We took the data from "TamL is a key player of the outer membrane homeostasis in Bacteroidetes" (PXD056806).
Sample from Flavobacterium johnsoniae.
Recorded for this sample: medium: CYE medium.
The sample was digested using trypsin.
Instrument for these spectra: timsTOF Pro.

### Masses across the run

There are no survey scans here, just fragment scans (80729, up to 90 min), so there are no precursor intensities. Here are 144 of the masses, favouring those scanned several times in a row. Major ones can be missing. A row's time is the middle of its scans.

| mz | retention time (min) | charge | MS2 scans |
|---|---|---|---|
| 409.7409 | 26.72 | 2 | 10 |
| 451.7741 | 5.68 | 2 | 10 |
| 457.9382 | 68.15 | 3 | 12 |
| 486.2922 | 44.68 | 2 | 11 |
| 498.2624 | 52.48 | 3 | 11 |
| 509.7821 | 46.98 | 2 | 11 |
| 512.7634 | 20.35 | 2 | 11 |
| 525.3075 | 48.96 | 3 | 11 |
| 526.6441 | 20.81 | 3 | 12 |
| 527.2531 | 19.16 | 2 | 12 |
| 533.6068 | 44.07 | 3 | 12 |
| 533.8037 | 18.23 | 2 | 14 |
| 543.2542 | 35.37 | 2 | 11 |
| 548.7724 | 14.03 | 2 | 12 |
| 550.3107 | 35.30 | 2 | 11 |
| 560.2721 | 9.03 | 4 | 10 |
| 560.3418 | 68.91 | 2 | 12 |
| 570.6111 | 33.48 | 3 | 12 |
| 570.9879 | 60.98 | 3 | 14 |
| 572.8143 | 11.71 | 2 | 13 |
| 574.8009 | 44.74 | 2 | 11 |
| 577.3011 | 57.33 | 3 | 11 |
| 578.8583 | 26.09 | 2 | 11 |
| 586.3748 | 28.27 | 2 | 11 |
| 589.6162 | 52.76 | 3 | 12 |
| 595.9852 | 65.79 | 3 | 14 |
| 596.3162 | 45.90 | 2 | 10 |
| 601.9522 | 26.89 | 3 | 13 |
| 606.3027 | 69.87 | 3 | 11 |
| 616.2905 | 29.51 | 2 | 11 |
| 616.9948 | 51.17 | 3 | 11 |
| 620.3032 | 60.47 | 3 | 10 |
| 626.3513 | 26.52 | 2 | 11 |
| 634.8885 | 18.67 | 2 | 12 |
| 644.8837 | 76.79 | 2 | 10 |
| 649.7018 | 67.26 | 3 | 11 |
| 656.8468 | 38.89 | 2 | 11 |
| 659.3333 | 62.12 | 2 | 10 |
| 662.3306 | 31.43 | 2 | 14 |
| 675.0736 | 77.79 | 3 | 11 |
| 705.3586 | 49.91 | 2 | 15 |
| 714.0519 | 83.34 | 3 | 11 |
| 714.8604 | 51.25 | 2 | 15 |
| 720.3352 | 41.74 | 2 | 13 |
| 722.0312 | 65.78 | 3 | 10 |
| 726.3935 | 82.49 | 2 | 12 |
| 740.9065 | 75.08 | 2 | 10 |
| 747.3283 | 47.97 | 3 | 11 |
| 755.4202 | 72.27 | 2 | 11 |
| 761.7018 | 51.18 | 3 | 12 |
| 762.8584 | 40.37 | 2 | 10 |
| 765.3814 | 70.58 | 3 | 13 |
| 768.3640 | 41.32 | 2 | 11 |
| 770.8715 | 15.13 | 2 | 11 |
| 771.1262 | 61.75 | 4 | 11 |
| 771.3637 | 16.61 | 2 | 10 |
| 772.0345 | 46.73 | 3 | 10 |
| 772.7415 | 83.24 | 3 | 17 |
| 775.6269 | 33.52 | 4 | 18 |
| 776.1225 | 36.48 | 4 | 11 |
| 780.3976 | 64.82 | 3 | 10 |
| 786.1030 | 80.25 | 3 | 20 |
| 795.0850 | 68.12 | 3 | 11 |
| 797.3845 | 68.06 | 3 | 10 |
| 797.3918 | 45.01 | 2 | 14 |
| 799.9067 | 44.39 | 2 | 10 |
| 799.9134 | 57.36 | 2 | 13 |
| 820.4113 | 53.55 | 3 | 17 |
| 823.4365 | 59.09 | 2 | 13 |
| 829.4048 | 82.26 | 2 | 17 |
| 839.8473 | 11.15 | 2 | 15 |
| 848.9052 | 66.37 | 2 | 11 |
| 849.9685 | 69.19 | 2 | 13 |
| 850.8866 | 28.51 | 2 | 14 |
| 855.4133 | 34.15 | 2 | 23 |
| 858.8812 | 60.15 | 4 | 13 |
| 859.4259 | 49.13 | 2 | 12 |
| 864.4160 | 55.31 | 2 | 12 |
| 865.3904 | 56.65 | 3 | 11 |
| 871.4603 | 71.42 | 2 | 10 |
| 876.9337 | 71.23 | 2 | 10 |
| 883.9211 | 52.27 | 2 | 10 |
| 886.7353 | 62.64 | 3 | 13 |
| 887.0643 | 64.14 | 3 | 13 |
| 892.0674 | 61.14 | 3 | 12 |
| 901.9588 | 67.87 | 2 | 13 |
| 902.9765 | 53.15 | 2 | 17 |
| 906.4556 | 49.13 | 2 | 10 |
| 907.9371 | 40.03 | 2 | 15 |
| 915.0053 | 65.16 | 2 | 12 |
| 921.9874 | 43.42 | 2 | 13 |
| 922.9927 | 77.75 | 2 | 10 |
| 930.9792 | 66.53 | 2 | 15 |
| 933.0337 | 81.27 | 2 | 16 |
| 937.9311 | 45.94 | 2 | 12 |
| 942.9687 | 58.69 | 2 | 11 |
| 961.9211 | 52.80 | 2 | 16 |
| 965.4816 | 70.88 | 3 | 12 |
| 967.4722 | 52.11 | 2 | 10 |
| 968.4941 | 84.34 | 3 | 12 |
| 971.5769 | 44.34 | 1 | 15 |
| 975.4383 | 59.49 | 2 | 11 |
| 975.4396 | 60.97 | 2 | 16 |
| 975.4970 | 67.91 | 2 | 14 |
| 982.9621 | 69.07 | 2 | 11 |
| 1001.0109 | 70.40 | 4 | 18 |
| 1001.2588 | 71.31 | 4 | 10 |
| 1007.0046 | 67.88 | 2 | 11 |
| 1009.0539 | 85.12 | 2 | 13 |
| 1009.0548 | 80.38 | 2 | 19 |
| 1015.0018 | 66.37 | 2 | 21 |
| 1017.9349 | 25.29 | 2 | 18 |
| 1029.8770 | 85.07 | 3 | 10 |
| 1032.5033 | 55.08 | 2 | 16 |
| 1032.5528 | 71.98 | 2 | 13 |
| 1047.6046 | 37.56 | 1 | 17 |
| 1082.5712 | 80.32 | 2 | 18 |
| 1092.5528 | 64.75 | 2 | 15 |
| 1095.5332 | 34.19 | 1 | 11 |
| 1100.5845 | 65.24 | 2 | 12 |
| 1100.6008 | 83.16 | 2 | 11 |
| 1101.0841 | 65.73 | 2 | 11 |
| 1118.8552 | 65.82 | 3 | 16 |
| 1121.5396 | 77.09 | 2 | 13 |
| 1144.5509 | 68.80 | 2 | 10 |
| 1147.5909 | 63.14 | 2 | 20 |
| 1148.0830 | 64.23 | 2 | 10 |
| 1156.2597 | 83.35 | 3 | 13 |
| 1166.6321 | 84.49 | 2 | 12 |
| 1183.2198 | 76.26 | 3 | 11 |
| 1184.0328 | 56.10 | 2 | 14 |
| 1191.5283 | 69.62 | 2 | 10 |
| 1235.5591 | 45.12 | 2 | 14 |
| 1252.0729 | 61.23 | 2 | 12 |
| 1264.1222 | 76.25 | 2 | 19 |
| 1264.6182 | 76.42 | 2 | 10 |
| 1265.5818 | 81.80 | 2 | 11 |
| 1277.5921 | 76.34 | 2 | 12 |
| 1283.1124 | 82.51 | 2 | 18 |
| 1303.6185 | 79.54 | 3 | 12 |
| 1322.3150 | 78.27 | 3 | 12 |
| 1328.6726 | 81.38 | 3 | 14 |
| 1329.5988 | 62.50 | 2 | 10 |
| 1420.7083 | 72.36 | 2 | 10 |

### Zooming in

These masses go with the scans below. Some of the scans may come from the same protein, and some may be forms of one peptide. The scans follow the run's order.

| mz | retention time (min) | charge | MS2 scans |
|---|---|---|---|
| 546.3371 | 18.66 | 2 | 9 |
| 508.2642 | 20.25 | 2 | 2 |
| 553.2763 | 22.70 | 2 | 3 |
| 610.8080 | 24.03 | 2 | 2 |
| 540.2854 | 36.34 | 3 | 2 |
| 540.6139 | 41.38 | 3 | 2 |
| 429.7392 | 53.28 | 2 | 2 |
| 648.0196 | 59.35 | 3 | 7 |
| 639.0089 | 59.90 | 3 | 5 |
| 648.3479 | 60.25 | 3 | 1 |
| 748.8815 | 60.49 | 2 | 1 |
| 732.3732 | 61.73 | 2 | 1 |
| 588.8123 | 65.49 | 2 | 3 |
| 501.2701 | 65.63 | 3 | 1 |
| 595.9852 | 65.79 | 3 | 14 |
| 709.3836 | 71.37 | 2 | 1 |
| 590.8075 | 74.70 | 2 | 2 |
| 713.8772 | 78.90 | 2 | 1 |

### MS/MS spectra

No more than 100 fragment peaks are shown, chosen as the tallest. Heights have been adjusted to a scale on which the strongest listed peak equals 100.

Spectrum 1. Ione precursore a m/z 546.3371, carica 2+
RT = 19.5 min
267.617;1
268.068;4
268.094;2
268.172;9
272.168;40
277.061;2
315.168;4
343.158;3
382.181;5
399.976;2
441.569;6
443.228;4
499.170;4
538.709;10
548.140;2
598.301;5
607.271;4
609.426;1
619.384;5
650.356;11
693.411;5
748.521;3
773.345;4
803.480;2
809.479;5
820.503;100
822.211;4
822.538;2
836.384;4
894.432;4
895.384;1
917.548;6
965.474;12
Peak identities:
820.503: b7+
272.168: y2+
268.172: b2-NH3+
917.548: b8+
803.480: b7-NH3+
Putative peptide: KRPLLPDPR
Posterior probability: 55%

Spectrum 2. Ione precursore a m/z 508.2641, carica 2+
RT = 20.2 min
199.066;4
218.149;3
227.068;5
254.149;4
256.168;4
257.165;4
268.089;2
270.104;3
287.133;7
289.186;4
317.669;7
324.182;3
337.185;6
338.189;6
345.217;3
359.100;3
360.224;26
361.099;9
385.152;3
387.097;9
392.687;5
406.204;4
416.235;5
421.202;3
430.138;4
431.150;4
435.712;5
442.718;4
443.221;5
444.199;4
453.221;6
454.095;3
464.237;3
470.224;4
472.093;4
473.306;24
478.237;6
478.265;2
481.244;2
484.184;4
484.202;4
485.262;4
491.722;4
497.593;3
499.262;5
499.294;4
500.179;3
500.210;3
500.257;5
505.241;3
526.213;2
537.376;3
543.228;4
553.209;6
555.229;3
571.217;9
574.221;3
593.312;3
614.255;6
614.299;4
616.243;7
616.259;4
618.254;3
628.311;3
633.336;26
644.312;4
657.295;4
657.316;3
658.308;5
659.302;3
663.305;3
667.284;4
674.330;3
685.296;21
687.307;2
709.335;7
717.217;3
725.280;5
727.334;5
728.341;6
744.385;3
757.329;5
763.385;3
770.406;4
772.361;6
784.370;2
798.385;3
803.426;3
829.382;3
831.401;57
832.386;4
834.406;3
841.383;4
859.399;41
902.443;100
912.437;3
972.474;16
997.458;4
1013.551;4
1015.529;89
Peak identities:
902.443: y9+
831.401: y8+
633.336: y6+
360.224: y4+
473.306: y5+
709.335: b7-H2O+
727.334: b7+
443.221: y9-H2O++ M+1
499.262: precursor-H2O++
442.718: y9-H2O++
254.149: b3+
289.186: y3+
543.228: b5+
430.138: int(AS[Dehydrated]EC[Carbamidomethyl])
218.149: y2+
359.100: int(S[Dehydrated]EC[Carbamidomethyl])
798.385: b8+
Putative peptide: LAS[Dehydrated]EC[Carbamidomethyl]LAAAK
Posterior probability: 50%
Not ruled out: LASE[Dehydrated]C[Carbamidomethyl]LAAAK (35%)
Localization is not certain.

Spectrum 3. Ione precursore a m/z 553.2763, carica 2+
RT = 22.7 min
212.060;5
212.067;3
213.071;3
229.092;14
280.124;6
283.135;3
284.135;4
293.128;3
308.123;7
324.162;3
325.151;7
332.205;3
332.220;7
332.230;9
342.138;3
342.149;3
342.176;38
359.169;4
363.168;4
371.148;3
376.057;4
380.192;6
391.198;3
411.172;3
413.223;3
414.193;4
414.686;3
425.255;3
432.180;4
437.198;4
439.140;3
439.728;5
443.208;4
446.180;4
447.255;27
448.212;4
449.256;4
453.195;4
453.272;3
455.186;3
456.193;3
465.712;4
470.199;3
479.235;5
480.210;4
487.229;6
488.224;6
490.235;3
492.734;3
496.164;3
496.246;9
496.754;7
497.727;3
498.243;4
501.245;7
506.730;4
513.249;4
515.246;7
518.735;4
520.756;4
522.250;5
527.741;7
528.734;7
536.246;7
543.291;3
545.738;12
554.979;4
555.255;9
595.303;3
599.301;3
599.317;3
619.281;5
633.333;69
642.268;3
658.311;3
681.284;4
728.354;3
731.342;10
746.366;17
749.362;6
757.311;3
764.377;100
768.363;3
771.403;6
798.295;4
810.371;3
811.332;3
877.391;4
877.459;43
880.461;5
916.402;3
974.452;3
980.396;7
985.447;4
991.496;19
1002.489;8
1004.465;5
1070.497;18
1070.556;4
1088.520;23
Peak identities:
764.377: y6+
633.333: y5+
877.459: y7+
342.176: b3+
447.255: y4+
991.496: y8+
746.366: y6-H2O+
229.092: b2+
496.246: y8++
332.230: y3+
325.151: b3-NH3+
487.229: int(WDGK)
642.268: b5-NH3+
456.193: b4-NH3+
757.311: b6-NH3+
212.067: b2-NH3+
324.162: b3-H2O+
Putative peptide: NNLMWDGKK
Posterior probability: 99%

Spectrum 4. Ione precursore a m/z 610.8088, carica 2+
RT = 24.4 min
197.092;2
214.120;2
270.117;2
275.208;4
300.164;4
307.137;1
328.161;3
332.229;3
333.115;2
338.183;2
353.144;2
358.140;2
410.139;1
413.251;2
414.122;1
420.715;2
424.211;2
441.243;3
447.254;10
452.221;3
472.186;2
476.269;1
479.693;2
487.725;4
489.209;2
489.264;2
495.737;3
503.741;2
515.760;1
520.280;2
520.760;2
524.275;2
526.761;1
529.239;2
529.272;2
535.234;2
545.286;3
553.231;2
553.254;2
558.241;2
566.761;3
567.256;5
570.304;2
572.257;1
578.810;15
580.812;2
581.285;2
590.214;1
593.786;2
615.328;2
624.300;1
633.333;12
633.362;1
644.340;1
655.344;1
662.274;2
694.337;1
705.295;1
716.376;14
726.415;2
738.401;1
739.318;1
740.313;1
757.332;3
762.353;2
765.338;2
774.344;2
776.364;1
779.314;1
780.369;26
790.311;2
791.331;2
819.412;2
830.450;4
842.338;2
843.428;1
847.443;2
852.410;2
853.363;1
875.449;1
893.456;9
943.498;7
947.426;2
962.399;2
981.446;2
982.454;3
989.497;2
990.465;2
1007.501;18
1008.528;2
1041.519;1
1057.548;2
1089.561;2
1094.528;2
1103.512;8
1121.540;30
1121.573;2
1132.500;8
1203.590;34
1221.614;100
Compared with scan 3, the neutral mass is about 115.07 Da heavier. Shared peaks include scan 3's y3+, y4+ and y5+.
Peak identities:
1121.540: y9+
780.369: y6+
1007.501: y8+
578.810: precursor-CH4SO++
716.376: y6-CH4SO+
633.333: y5+
447.254: y4+
893.456: y7+
1103.512: y9-H2O+
943.498: y8-CH4SO+
275.208: y2+
300.164: a3+
328.161: b3+
495.737: y8-NH3++
441.243: b4+
757.332: b6-NH3+
332.229: y3+
489.209: int(NNLM[Oxidation])
989.497: y8-H2O+
413.251: a4+
990.465: y8-NH3+
762.353: y6-H2O+
197.092: b2-NH3+
214.120: b2+
529.239: b9-NH3++
1057.548: y9-CH4SO+
615.328: y5-H2O+
875.449: y7-H2O+
Putative peptide: VNNLM[Oxidation]WDGKK
Posterior probability: 99%

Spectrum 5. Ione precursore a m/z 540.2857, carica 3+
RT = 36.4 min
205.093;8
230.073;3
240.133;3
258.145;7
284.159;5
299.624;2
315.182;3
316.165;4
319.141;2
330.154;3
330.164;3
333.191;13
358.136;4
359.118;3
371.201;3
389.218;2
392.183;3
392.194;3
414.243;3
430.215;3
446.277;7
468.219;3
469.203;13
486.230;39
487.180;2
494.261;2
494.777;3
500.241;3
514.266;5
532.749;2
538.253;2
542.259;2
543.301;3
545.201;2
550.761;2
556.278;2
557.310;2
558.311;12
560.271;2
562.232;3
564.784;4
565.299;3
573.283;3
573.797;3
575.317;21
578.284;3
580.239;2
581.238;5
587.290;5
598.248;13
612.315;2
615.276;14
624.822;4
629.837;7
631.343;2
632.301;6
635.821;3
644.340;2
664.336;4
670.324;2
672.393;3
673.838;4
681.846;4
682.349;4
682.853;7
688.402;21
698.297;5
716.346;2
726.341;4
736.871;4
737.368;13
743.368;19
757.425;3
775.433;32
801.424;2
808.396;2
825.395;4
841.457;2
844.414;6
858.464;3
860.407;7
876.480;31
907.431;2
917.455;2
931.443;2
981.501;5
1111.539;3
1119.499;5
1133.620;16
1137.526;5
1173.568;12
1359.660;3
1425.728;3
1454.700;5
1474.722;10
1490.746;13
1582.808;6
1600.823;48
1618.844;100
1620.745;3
Peak identities:
1618.844: precursor+
486.230: b4+
775.433: y6+
876.480: y7+
575.317: y4+
688.402: y5+
743.368: b6+
1133.620: y9+
615.276: b5+
737.368: y12-NH3++
598.248: b5-NH3+
1490.746: y12+
333.191: y2+
469.203: b4-NH3+
558.311: y9-H2O++
1173.568: b10+
446.277: y3+
258.145: int(EK)
682.853: y11++ M+2
844.414: b7+
587.290: b10++
682.349: y11++ M+1
726.341: b6-NH3+
624.822: y10++
358.136: int(QND)
681.846: y11++
736.871: b12++
316.165: y2-NH3+
315.182: y2-H2O+
330.164: int(SLE)
757.425: y6-H2O+
578.284: b10-H2O++
371.201: b3+
359.118: int(NDE)
468.219: b4-H2O+
240.133: b2-NH3+
858.464: y7-H2O+
487.180: int(QNDE)
299.624: b5-NH3++
557.310: y4-H2O+
931.443: b8+
Putative peptide: KQNDEKTSLEIWK
Posterior probability: 99%

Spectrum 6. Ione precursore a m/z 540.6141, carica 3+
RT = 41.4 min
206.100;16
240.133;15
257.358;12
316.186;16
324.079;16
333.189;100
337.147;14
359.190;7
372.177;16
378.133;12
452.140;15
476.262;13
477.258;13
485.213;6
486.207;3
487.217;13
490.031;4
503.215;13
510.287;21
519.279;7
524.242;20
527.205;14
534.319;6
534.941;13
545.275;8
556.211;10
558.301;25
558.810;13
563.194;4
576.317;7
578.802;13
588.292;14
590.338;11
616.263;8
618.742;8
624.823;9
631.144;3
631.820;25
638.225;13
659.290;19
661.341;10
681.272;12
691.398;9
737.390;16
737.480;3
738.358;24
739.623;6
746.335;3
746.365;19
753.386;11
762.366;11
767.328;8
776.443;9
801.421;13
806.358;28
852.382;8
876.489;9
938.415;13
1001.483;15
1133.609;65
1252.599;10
Relative to scan 5, this peptide measures about 0.99 Da heavier. Shared peaks include scan 5's y2+, y7+, y9+ and y10++. Shifted by that mass: scan 5's b4+ to 487.217, b5+ to 616.263.
Peak identities:
333.189: y2+
1133.609: y9+
558.301: y4-NH3+
746.365: y12++
240.133: b2-NH3+
487.217: b4+
534.941: precursor-NH3+++
558.810: y9-NH3++
876.489: y7+
624.823: y10++
616.263: b5+
359.190: int(EKT)
Putative peptide: KQN[Deamidated]DEKTSLEIWK
Posterior probability: 85%
Not ruled out: KQ[Deamidated]NDEKTSLEIWK (15%)
Localization is not certain.

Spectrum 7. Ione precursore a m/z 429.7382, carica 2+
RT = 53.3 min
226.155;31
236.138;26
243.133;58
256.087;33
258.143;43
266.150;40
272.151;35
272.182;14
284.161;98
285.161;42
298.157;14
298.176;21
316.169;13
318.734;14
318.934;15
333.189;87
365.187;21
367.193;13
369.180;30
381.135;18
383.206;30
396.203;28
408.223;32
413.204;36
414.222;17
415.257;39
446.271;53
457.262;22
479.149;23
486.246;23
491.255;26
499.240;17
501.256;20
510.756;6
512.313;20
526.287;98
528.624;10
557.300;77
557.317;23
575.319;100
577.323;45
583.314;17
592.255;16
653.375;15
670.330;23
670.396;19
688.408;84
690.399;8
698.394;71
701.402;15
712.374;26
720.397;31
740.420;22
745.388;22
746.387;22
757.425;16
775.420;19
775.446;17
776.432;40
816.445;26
Peak identities:
575.319: y4+
284.161: b3+
526.287: b5+
333.189: y2+
688.408: y5+
557.300: y4-H2O+
446.271: y3+
266.150: b3-H2O+
413.204: b4+
712.374: b6+
670.396: y5-H2O+
775.446: y6+
757.425: y6-H2O+
316.169: y2-NH3+
Putative peptide: T[Dehydrated]SLEIWK
Posterior probability: 45%
Not ruled out: TS[Dehydrated]LEIWK (45%)
Localization is not certain.

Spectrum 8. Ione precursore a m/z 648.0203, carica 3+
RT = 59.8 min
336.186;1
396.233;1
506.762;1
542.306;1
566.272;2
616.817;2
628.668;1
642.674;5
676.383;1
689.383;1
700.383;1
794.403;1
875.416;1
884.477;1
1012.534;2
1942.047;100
Peak identities:
1942.047: precursor+
1012.534: y8+
689.383: b7+
336.186: b7-H2O++
884.477: b16++
506.762: y8++
700.383: b13++
542.306: b6+
Putative peptide: RVGGATFQIPMQIRPDR
Posterior probability: 90%

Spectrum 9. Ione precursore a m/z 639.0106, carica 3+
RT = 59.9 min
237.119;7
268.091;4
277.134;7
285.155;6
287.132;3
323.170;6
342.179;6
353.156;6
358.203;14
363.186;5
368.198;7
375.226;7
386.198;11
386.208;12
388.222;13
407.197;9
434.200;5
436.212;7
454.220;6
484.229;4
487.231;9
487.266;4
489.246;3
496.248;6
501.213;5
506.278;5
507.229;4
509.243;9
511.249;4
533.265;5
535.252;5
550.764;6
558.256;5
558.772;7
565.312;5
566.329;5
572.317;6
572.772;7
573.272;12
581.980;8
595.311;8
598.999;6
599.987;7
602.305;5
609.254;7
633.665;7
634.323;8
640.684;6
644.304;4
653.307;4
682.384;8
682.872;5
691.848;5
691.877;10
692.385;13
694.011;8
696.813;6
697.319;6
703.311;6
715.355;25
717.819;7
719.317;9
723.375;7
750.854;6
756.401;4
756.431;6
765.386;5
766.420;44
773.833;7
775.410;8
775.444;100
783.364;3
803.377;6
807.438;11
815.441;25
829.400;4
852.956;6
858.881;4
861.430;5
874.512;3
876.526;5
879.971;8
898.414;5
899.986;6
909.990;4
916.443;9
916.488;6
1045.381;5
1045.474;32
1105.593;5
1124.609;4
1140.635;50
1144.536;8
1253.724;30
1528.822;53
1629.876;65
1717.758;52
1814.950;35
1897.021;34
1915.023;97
Peak identities:
1915.023: precursor+
1140.635: y9+
1253.724: y10+
386.208: b5+
807.438: y13-NH3++
691.877: y11++
775.410: b8+
879.971: y15++
368.198: b5-H2O+
285.155: b4+
533.265: b6+
682.872: y11-H2O++
756.401: y12-H2O++
644.304: b7-H2O+
Putative peptide: VGGATFQ[Deamidated]IPMQIRPDRK
Posterior probability: 30%
Not ruled out: VGGATFQIPMQIRPDRK selected as M+1 (20%)
A deamidated peptide is hard to tell from a heavier isotope of the unmodified one.

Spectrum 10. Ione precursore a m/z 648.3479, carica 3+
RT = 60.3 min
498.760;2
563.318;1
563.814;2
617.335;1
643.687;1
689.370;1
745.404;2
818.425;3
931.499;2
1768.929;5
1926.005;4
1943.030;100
Peak identities:
1943.030: precursor+
1768.929: b16+
818.425: b8+
931.499: b9+
563.318: y9++
689.370: b7+
Putative peptide: RVGGATFQ[Deamidated]IPMQIRPDR
Posterior probability: 90%

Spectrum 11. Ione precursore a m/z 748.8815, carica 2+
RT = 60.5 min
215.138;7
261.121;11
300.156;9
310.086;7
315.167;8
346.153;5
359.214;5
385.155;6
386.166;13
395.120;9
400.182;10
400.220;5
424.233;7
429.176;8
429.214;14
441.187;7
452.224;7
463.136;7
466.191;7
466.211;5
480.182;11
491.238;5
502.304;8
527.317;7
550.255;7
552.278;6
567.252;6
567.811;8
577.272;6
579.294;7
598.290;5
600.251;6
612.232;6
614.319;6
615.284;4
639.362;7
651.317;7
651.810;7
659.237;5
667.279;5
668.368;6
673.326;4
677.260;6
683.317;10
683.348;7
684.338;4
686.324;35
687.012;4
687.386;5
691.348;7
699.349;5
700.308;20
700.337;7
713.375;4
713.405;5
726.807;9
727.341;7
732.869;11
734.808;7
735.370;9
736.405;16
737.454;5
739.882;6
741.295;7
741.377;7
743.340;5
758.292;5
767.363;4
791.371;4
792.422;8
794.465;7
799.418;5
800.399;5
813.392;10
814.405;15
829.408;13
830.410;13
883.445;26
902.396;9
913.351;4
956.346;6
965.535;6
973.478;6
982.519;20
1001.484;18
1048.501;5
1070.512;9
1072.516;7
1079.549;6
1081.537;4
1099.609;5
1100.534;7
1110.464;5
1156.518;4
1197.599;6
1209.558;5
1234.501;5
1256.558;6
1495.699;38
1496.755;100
Peak identities:
1496.755: precursor+
883.445: y7+
982.519: y8+
736.405: y6+
300.156: b3+
502.304: y4+
639.362: y5+
614.319: b6+
1197.599: y10+
1079.549: y9-NH3+
739.882: precursor-H2O++
743.340: b7-H2O+
Putative peptide: DALTNVM[Oxidation]PHVEVR
Posterior probability: 90%

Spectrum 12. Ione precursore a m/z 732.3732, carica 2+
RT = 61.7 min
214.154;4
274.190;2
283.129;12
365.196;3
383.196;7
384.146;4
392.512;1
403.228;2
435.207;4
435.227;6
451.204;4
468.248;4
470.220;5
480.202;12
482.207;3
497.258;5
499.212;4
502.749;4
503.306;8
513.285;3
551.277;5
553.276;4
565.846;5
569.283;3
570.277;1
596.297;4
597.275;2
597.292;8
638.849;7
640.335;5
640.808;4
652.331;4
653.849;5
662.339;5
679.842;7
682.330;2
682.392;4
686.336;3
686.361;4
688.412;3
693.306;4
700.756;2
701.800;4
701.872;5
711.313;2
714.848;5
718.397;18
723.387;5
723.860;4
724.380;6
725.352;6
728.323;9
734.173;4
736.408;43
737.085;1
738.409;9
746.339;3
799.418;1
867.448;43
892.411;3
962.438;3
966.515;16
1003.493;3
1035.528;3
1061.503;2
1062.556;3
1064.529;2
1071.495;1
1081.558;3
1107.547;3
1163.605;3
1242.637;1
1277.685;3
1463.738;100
Peak identities:
867.448: y7+
736.408: y6+
718.397: y6-H2O+
966.515: y8+
480.202: b5-H2O+
728.323: b7+
597.292: b6+
383.196: b4-H2O+
723.860: precursor-NH3++
962.438: b9+
403.228: y3+
274.190: y2+
1061.503: b10+
Putative peptide: DALTN[Ammonia-loss]VMPHVEVR
Posterior probability: 45%

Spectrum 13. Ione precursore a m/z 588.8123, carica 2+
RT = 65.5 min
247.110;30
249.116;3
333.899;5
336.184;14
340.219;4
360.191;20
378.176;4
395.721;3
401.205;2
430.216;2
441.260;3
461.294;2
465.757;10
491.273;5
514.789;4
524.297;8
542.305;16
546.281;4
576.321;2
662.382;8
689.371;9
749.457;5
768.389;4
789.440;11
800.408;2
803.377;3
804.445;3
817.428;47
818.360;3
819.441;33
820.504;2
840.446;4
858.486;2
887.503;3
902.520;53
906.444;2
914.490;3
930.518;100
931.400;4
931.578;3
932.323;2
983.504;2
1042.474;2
Against scan 8, the neutral mass is about 765.43 Da lighter. Shared peaks include scan 8's b6+ and b7+. Moved by the same mass: scan 8's y8+ to 247.110 (y2+ here).
Peak identities:
930.518: b9+
902.520: a9+
817.428: b8+
247.110: y2+
360.191: y3+
542.305: b6+
336.184: b7-H2O++
789.440: a8+
465.757: b9++
689.371: b7+
524.297: b6-H2O+
441.260: b5+
800.408: b8-NH3+
Putative peptide: RVGGATFQIPM
Posterior probability: 99%

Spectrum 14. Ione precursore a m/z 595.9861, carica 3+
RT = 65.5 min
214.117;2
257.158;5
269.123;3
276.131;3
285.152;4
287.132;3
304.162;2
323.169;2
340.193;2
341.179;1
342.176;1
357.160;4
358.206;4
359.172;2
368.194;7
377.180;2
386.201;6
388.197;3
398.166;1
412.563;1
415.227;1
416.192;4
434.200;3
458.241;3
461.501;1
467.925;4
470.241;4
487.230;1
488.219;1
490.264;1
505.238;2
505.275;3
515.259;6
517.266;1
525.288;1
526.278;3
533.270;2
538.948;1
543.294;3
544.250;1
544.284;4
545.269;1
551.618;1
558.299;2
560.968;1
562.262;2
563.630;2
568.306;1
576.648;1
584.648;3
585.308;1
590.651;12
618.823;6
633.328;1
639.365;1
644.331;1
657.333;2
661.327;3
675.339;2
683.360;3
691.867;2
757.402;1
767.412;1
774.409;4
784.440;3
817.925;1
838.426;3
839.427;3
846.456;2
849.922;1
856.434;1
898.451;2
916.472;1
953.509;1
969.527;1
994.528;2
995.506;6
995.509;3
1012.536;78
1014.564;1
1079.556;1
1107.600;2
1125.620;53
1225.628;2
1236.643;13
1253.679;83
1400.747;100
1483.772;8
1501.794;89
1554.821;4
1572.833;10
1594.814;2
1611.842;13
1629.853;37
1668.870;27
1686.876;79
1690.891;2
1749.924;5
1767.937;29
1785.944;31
Relative to scan 8, the neutral mass is about 156.10 Da lighter. Shared peaks include scan 8's y8+. Moved by the same mass: scan 8's b6+ to 386.201 (b5+ here), b7+ to 533.270 (b6+ here).
Peak identities:
1400.747: y11+
1501.794: y12+
1253.679: y10+
1686.876: y15+
1012.536: y8+
1125.620: y9+
1629.853: y14+
1785.944: precursor+
1668.870: y15-H2O+
1611.842: b15+
1236.643: y10-NH3+
1572.833: y13+
1483.772: y12-H2O+
368.194: b5-H2O+
515.259: b6-H2O+
386.201: b5+
618.823: y10-NH3++
257.158: a4+
470.241: int(QIPM)
358.206: a5+
1554.821: y13-H2O+
357.160: int(PMQ)
774.409: b8+
285.152: b4+
458.241: y7++
661.327: b7+
543.294: y4+
287.132: int(GGAT)
526.278: y4-NH3+
784.440: y6+
505.275: a6+
995.509: y8-NH3+
994.528: y8-H2O+
691.867: b13-NH3++
377.180: int(TFQ)
533.270: b6+
898.451: y7-NH3+
359.172: int(TFQ-H2O)
1594.814: b15-NH3+
214.117: b3+
1225.628: b12-H2O+
1107.600: y9-H2O+
767.412: y6-NH3+
490.264: int(TFQI)
639.365: y5-NH3+
525.288: y4-H2O+
Putative peptide: VGGATFQIPMQIRPDR
Posterior probability: 99%

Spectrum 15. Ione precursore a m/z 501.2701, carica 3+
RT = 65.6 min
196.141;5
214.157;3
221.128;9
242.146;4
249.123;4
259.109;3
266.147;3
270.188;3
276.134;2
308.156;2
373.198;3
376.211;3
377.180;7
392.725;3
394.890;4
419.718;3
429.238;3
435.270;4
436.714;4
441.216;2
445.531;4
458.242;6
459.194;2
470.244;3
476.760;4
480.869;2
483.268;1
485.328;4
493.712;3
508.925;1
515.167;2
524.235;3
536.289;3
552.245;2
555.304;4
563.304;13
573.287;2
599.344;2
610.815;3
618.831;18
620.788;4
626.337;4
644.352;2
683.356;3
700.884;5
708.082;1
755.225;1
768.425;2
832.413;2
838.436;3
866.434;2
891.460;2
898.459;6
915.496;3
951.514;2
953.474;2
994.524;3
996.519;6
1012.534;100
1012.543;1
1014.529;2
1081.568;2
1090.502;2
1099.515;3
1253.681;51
Against scan 14, this peptide measures about 284.15 Da lighter. Shared peaks include that scan's y7++, y8+ and y10+. Moved by the same mass: scan 14's b6+ to 249.123 (b2+ here), b7+ to 377.180 (b3+ here).
Peak identities:
1012.534: y8+
1253.681: y10+
618.831: y10-NH3++
563.304: y9++
221.128: a2+
377.180: b3+
898.459: y7-NH3+
458.242: y7++
700.884: y11++
249.123: b2+
470.244: int(QIPM)
392.725: y6++
994.524: y8-H2O+
915.496: y7+
276.134: int(FQ)
Putative peptide: TFQIPMQIRPDR
Posterior probability: 99%

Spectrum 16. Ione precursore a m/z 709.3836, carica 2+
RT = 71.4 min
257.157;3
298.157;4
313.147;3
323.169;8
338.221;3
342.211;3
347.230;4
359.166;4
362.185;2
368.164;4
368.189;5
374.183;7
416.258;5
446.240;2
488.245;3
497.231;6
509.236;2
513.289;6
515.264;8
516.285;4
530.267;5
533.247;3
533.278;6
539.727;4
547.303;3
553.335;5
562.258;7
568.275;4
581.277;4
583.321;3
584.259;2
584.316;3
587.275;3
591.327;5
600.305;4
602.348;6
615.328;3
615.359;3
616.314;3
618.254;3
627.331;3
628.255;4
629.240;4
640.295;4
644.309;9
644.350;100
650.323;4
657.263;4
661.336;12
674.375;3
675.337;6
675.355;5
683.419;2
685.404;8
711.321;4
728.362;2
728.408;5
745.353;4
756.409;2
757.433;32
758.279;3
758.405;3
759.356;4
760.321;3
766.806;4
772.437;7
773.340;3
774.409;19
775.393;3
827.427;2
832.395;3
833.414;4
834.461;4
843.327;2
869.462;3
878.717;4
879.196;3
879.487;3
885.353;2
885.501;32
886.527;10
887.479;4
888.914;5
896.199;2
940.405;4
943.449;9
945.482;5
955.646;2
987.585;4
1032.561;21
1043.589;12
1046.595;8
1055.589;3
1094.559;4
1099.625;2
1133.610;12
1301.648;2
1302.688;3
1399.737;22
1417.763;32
Against scan 14, this peptide measures about 368.18 Da lighter. Shared peaks include scan 14's b6+, b7+ and b8+. Shifted by that mass: scan 14's y6+ to 416.258 (y3+ here), y8+ to 644.350 (y5+ here), y9+ to 757.433 (y6+ here), y10+ to 885.501 (y7+ here), y11+ to 1032.561 (y8+ here).
Peak identities:
644.350: y5+
885.501: y7+
757.433: y6+
1417.763: precursor+
1032.561: y8+
774.409: b8+
661.336: b7+
1133.610: y9+
644.309: b7-NH3+
515.264: b6-H2O+
533.278: b6+
416.258: y3+
368.189: b5-H2O+
530.267: y4-NH3+
547.303: y4+
627.331: y5-NH3+
1301.648: y12-NH3+
756.409: b8-H2O+
Putative peptide: VGGATFQIPMQIR
Posterior probability: 99%

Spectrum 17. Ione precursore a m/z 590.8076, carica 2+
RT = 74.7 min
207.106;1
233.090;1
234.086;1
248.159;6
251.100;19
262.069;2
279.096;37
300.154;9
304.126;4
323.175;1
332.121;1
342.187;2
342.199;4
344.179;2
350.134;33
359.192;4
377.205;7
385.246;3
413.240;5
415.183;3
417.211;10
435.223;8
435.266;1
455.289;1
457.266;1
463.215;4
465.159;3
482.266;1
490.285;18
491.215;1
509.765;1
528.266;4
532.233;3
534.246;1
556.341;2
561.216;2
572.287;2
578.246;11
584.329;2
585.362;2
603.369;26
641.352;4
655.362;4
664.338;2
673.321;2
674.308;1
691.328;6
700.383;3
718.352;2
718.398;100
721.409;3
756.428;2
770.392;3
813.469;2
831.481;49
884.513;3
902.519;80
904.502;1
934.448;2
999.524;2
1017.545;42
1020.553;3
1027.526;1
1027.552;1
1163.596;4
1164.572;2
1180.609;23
Peak identities:
718.398: y6+
902.519: y8+
831.481: y7+
1017.545: y9+
279.096: b2+
350.134: b3+
603.369: y5+
1180.609: precursor+
251.100: a2+
490.285: y4+
578.246: b5+
300.154: int(DAI)
435.223: a4+
377.205: y3+
691.328: b6+
248.159: y2+
413.240: int(AIDI)
359.192: y3-H2O+
463.215: b4+
342.199: int(IDI)
700.383: y6-H2O+
415.183: int(DAID)
884.513: y8-H2O+
344.179: int(IET)
585.362: y5-H2O+
813.469: y7-H2O+
673.321: b6-H2O+
999.524: y9-H2O+
457.266: int(IIET)
332.121: b3-H2O+
455.289: int(IDII)
Putative peptide: YDAIDIIETK
Posterior probability: 99%

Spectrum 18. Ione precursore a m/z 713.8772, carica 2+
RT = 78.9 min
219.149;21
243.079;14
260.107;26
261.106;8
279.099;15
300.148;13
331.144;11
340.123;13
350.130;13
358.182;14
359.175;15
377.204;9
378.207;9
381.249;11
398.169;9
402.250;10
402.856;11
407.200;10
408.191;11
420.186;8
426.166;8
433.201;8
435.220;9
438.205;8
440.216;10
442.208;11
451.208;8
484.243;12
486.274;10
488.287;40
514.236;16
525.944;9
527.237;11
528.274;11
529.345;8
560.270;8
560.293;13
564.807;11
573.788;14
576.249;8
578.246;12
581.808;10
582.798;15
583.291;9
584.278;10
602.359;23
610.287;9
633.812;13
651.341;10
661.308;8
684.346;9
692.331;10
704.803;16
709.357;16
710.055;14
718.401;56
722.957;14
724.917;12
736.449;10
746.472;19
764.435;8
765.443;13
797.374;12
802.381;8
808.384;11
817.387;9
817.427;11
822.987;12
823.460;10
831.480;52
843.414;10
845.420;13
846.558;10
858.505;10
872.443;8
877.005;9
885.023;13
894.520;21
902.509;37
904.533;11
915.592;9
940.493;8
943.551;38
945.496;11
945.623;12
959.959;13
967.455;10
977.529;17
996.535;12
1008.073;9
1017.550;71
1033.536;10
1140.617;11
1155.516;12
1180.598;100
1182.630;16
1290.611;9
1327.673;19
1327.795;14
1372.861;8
Relative to scan 17, the neutral mass is about 246.14 Da heavier. The peaks in common include scan 17's y3+, y6+, y7+, y8+ and y9+. Shifted by that mass: scan 17's b4+ to 709.357 (b6+ here).
Peak identities:
1180.598: y10+
1017.550: y9+
718.401: y6+
831.480: y7+
902.509: y8+
219.149: a2+
1327.673: y11+
709.357: b6+
581.808: y10-H2O++
377.204: y3+
426.166: int(FYD)
Putative peptide: VFYDAIDIIETK
Posterior probability: 99%

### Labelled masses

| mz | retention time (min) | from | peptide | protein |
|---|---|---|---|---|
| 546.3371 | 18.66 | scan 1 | KRPLLPDPR (uncertain) | rpsG, if the peptide is right |
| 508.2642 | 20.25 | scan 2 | LAS[Dehydrated]EC[Carbamidomethyl]LAAAK (site uncertain) | rpsG |
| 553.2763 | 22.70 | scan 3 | NNLMWDGKK | rpsG |
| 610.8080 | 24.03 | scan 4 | VNNLM[Oxidation]WDGKK | rpsG |
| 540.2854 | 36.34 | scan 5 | KQNDEKTSLEIWK | rpsG |
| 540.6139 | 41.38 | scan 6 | KQN[Deamidated]DEKTSLEIWK (site uncertain) | rpsG |
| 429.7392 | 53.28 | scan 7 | T[Dehydrated]SLEIWK (site uncertain) | rpsG |
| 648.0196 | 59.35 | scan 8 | RVGGATFQIPMQIRPDR | rpsG |
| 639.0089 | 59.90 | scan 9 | VGGATFQ[Deamidated]IPMQIRPDRK (only a guess) | rpsG, if the peptide is right |
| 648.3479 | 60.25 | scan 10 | RVGGATFQ[Deamidated]IPMQIRPDR | rpsG |
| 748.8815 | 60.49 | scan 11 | DALTNVM[Oxidation]PHVEVR | rpsG |
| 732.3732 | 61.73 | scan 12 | DALTN[Ammonia-loss]VMPHVEVR (only a guess) | rpsG, if the peptide is right |
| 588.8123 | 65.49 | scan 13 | RVGGATFQIPM | rpsG |
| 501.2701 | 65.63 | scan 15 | TFQIPMQIRPDR | rpsG |
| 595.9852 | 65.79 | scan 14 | VGGATFQIPMQIRPDR | rpsG |
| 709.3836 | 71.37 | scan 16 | VGGATFQIPMQIR | rpsG |
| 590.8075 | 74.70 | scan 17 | YDAIDIIETK | rpsG |
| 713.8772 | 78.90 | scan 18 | VFYDAIDIIETK | rpsG |

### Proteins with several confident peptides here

- Scans 2, 3, 4, 5, 6, 7, 8, 10, 11, 13, 14, 15, 16, 17 and 18: 13 peptides of Small ribosomal subunit protein uS7 (rpsG, A5FMY4). These scans cover residues 26-35, 41-78, 81-97 and 122-131 of its 158 residues. Scans 1, 9 and 12 may belong here too.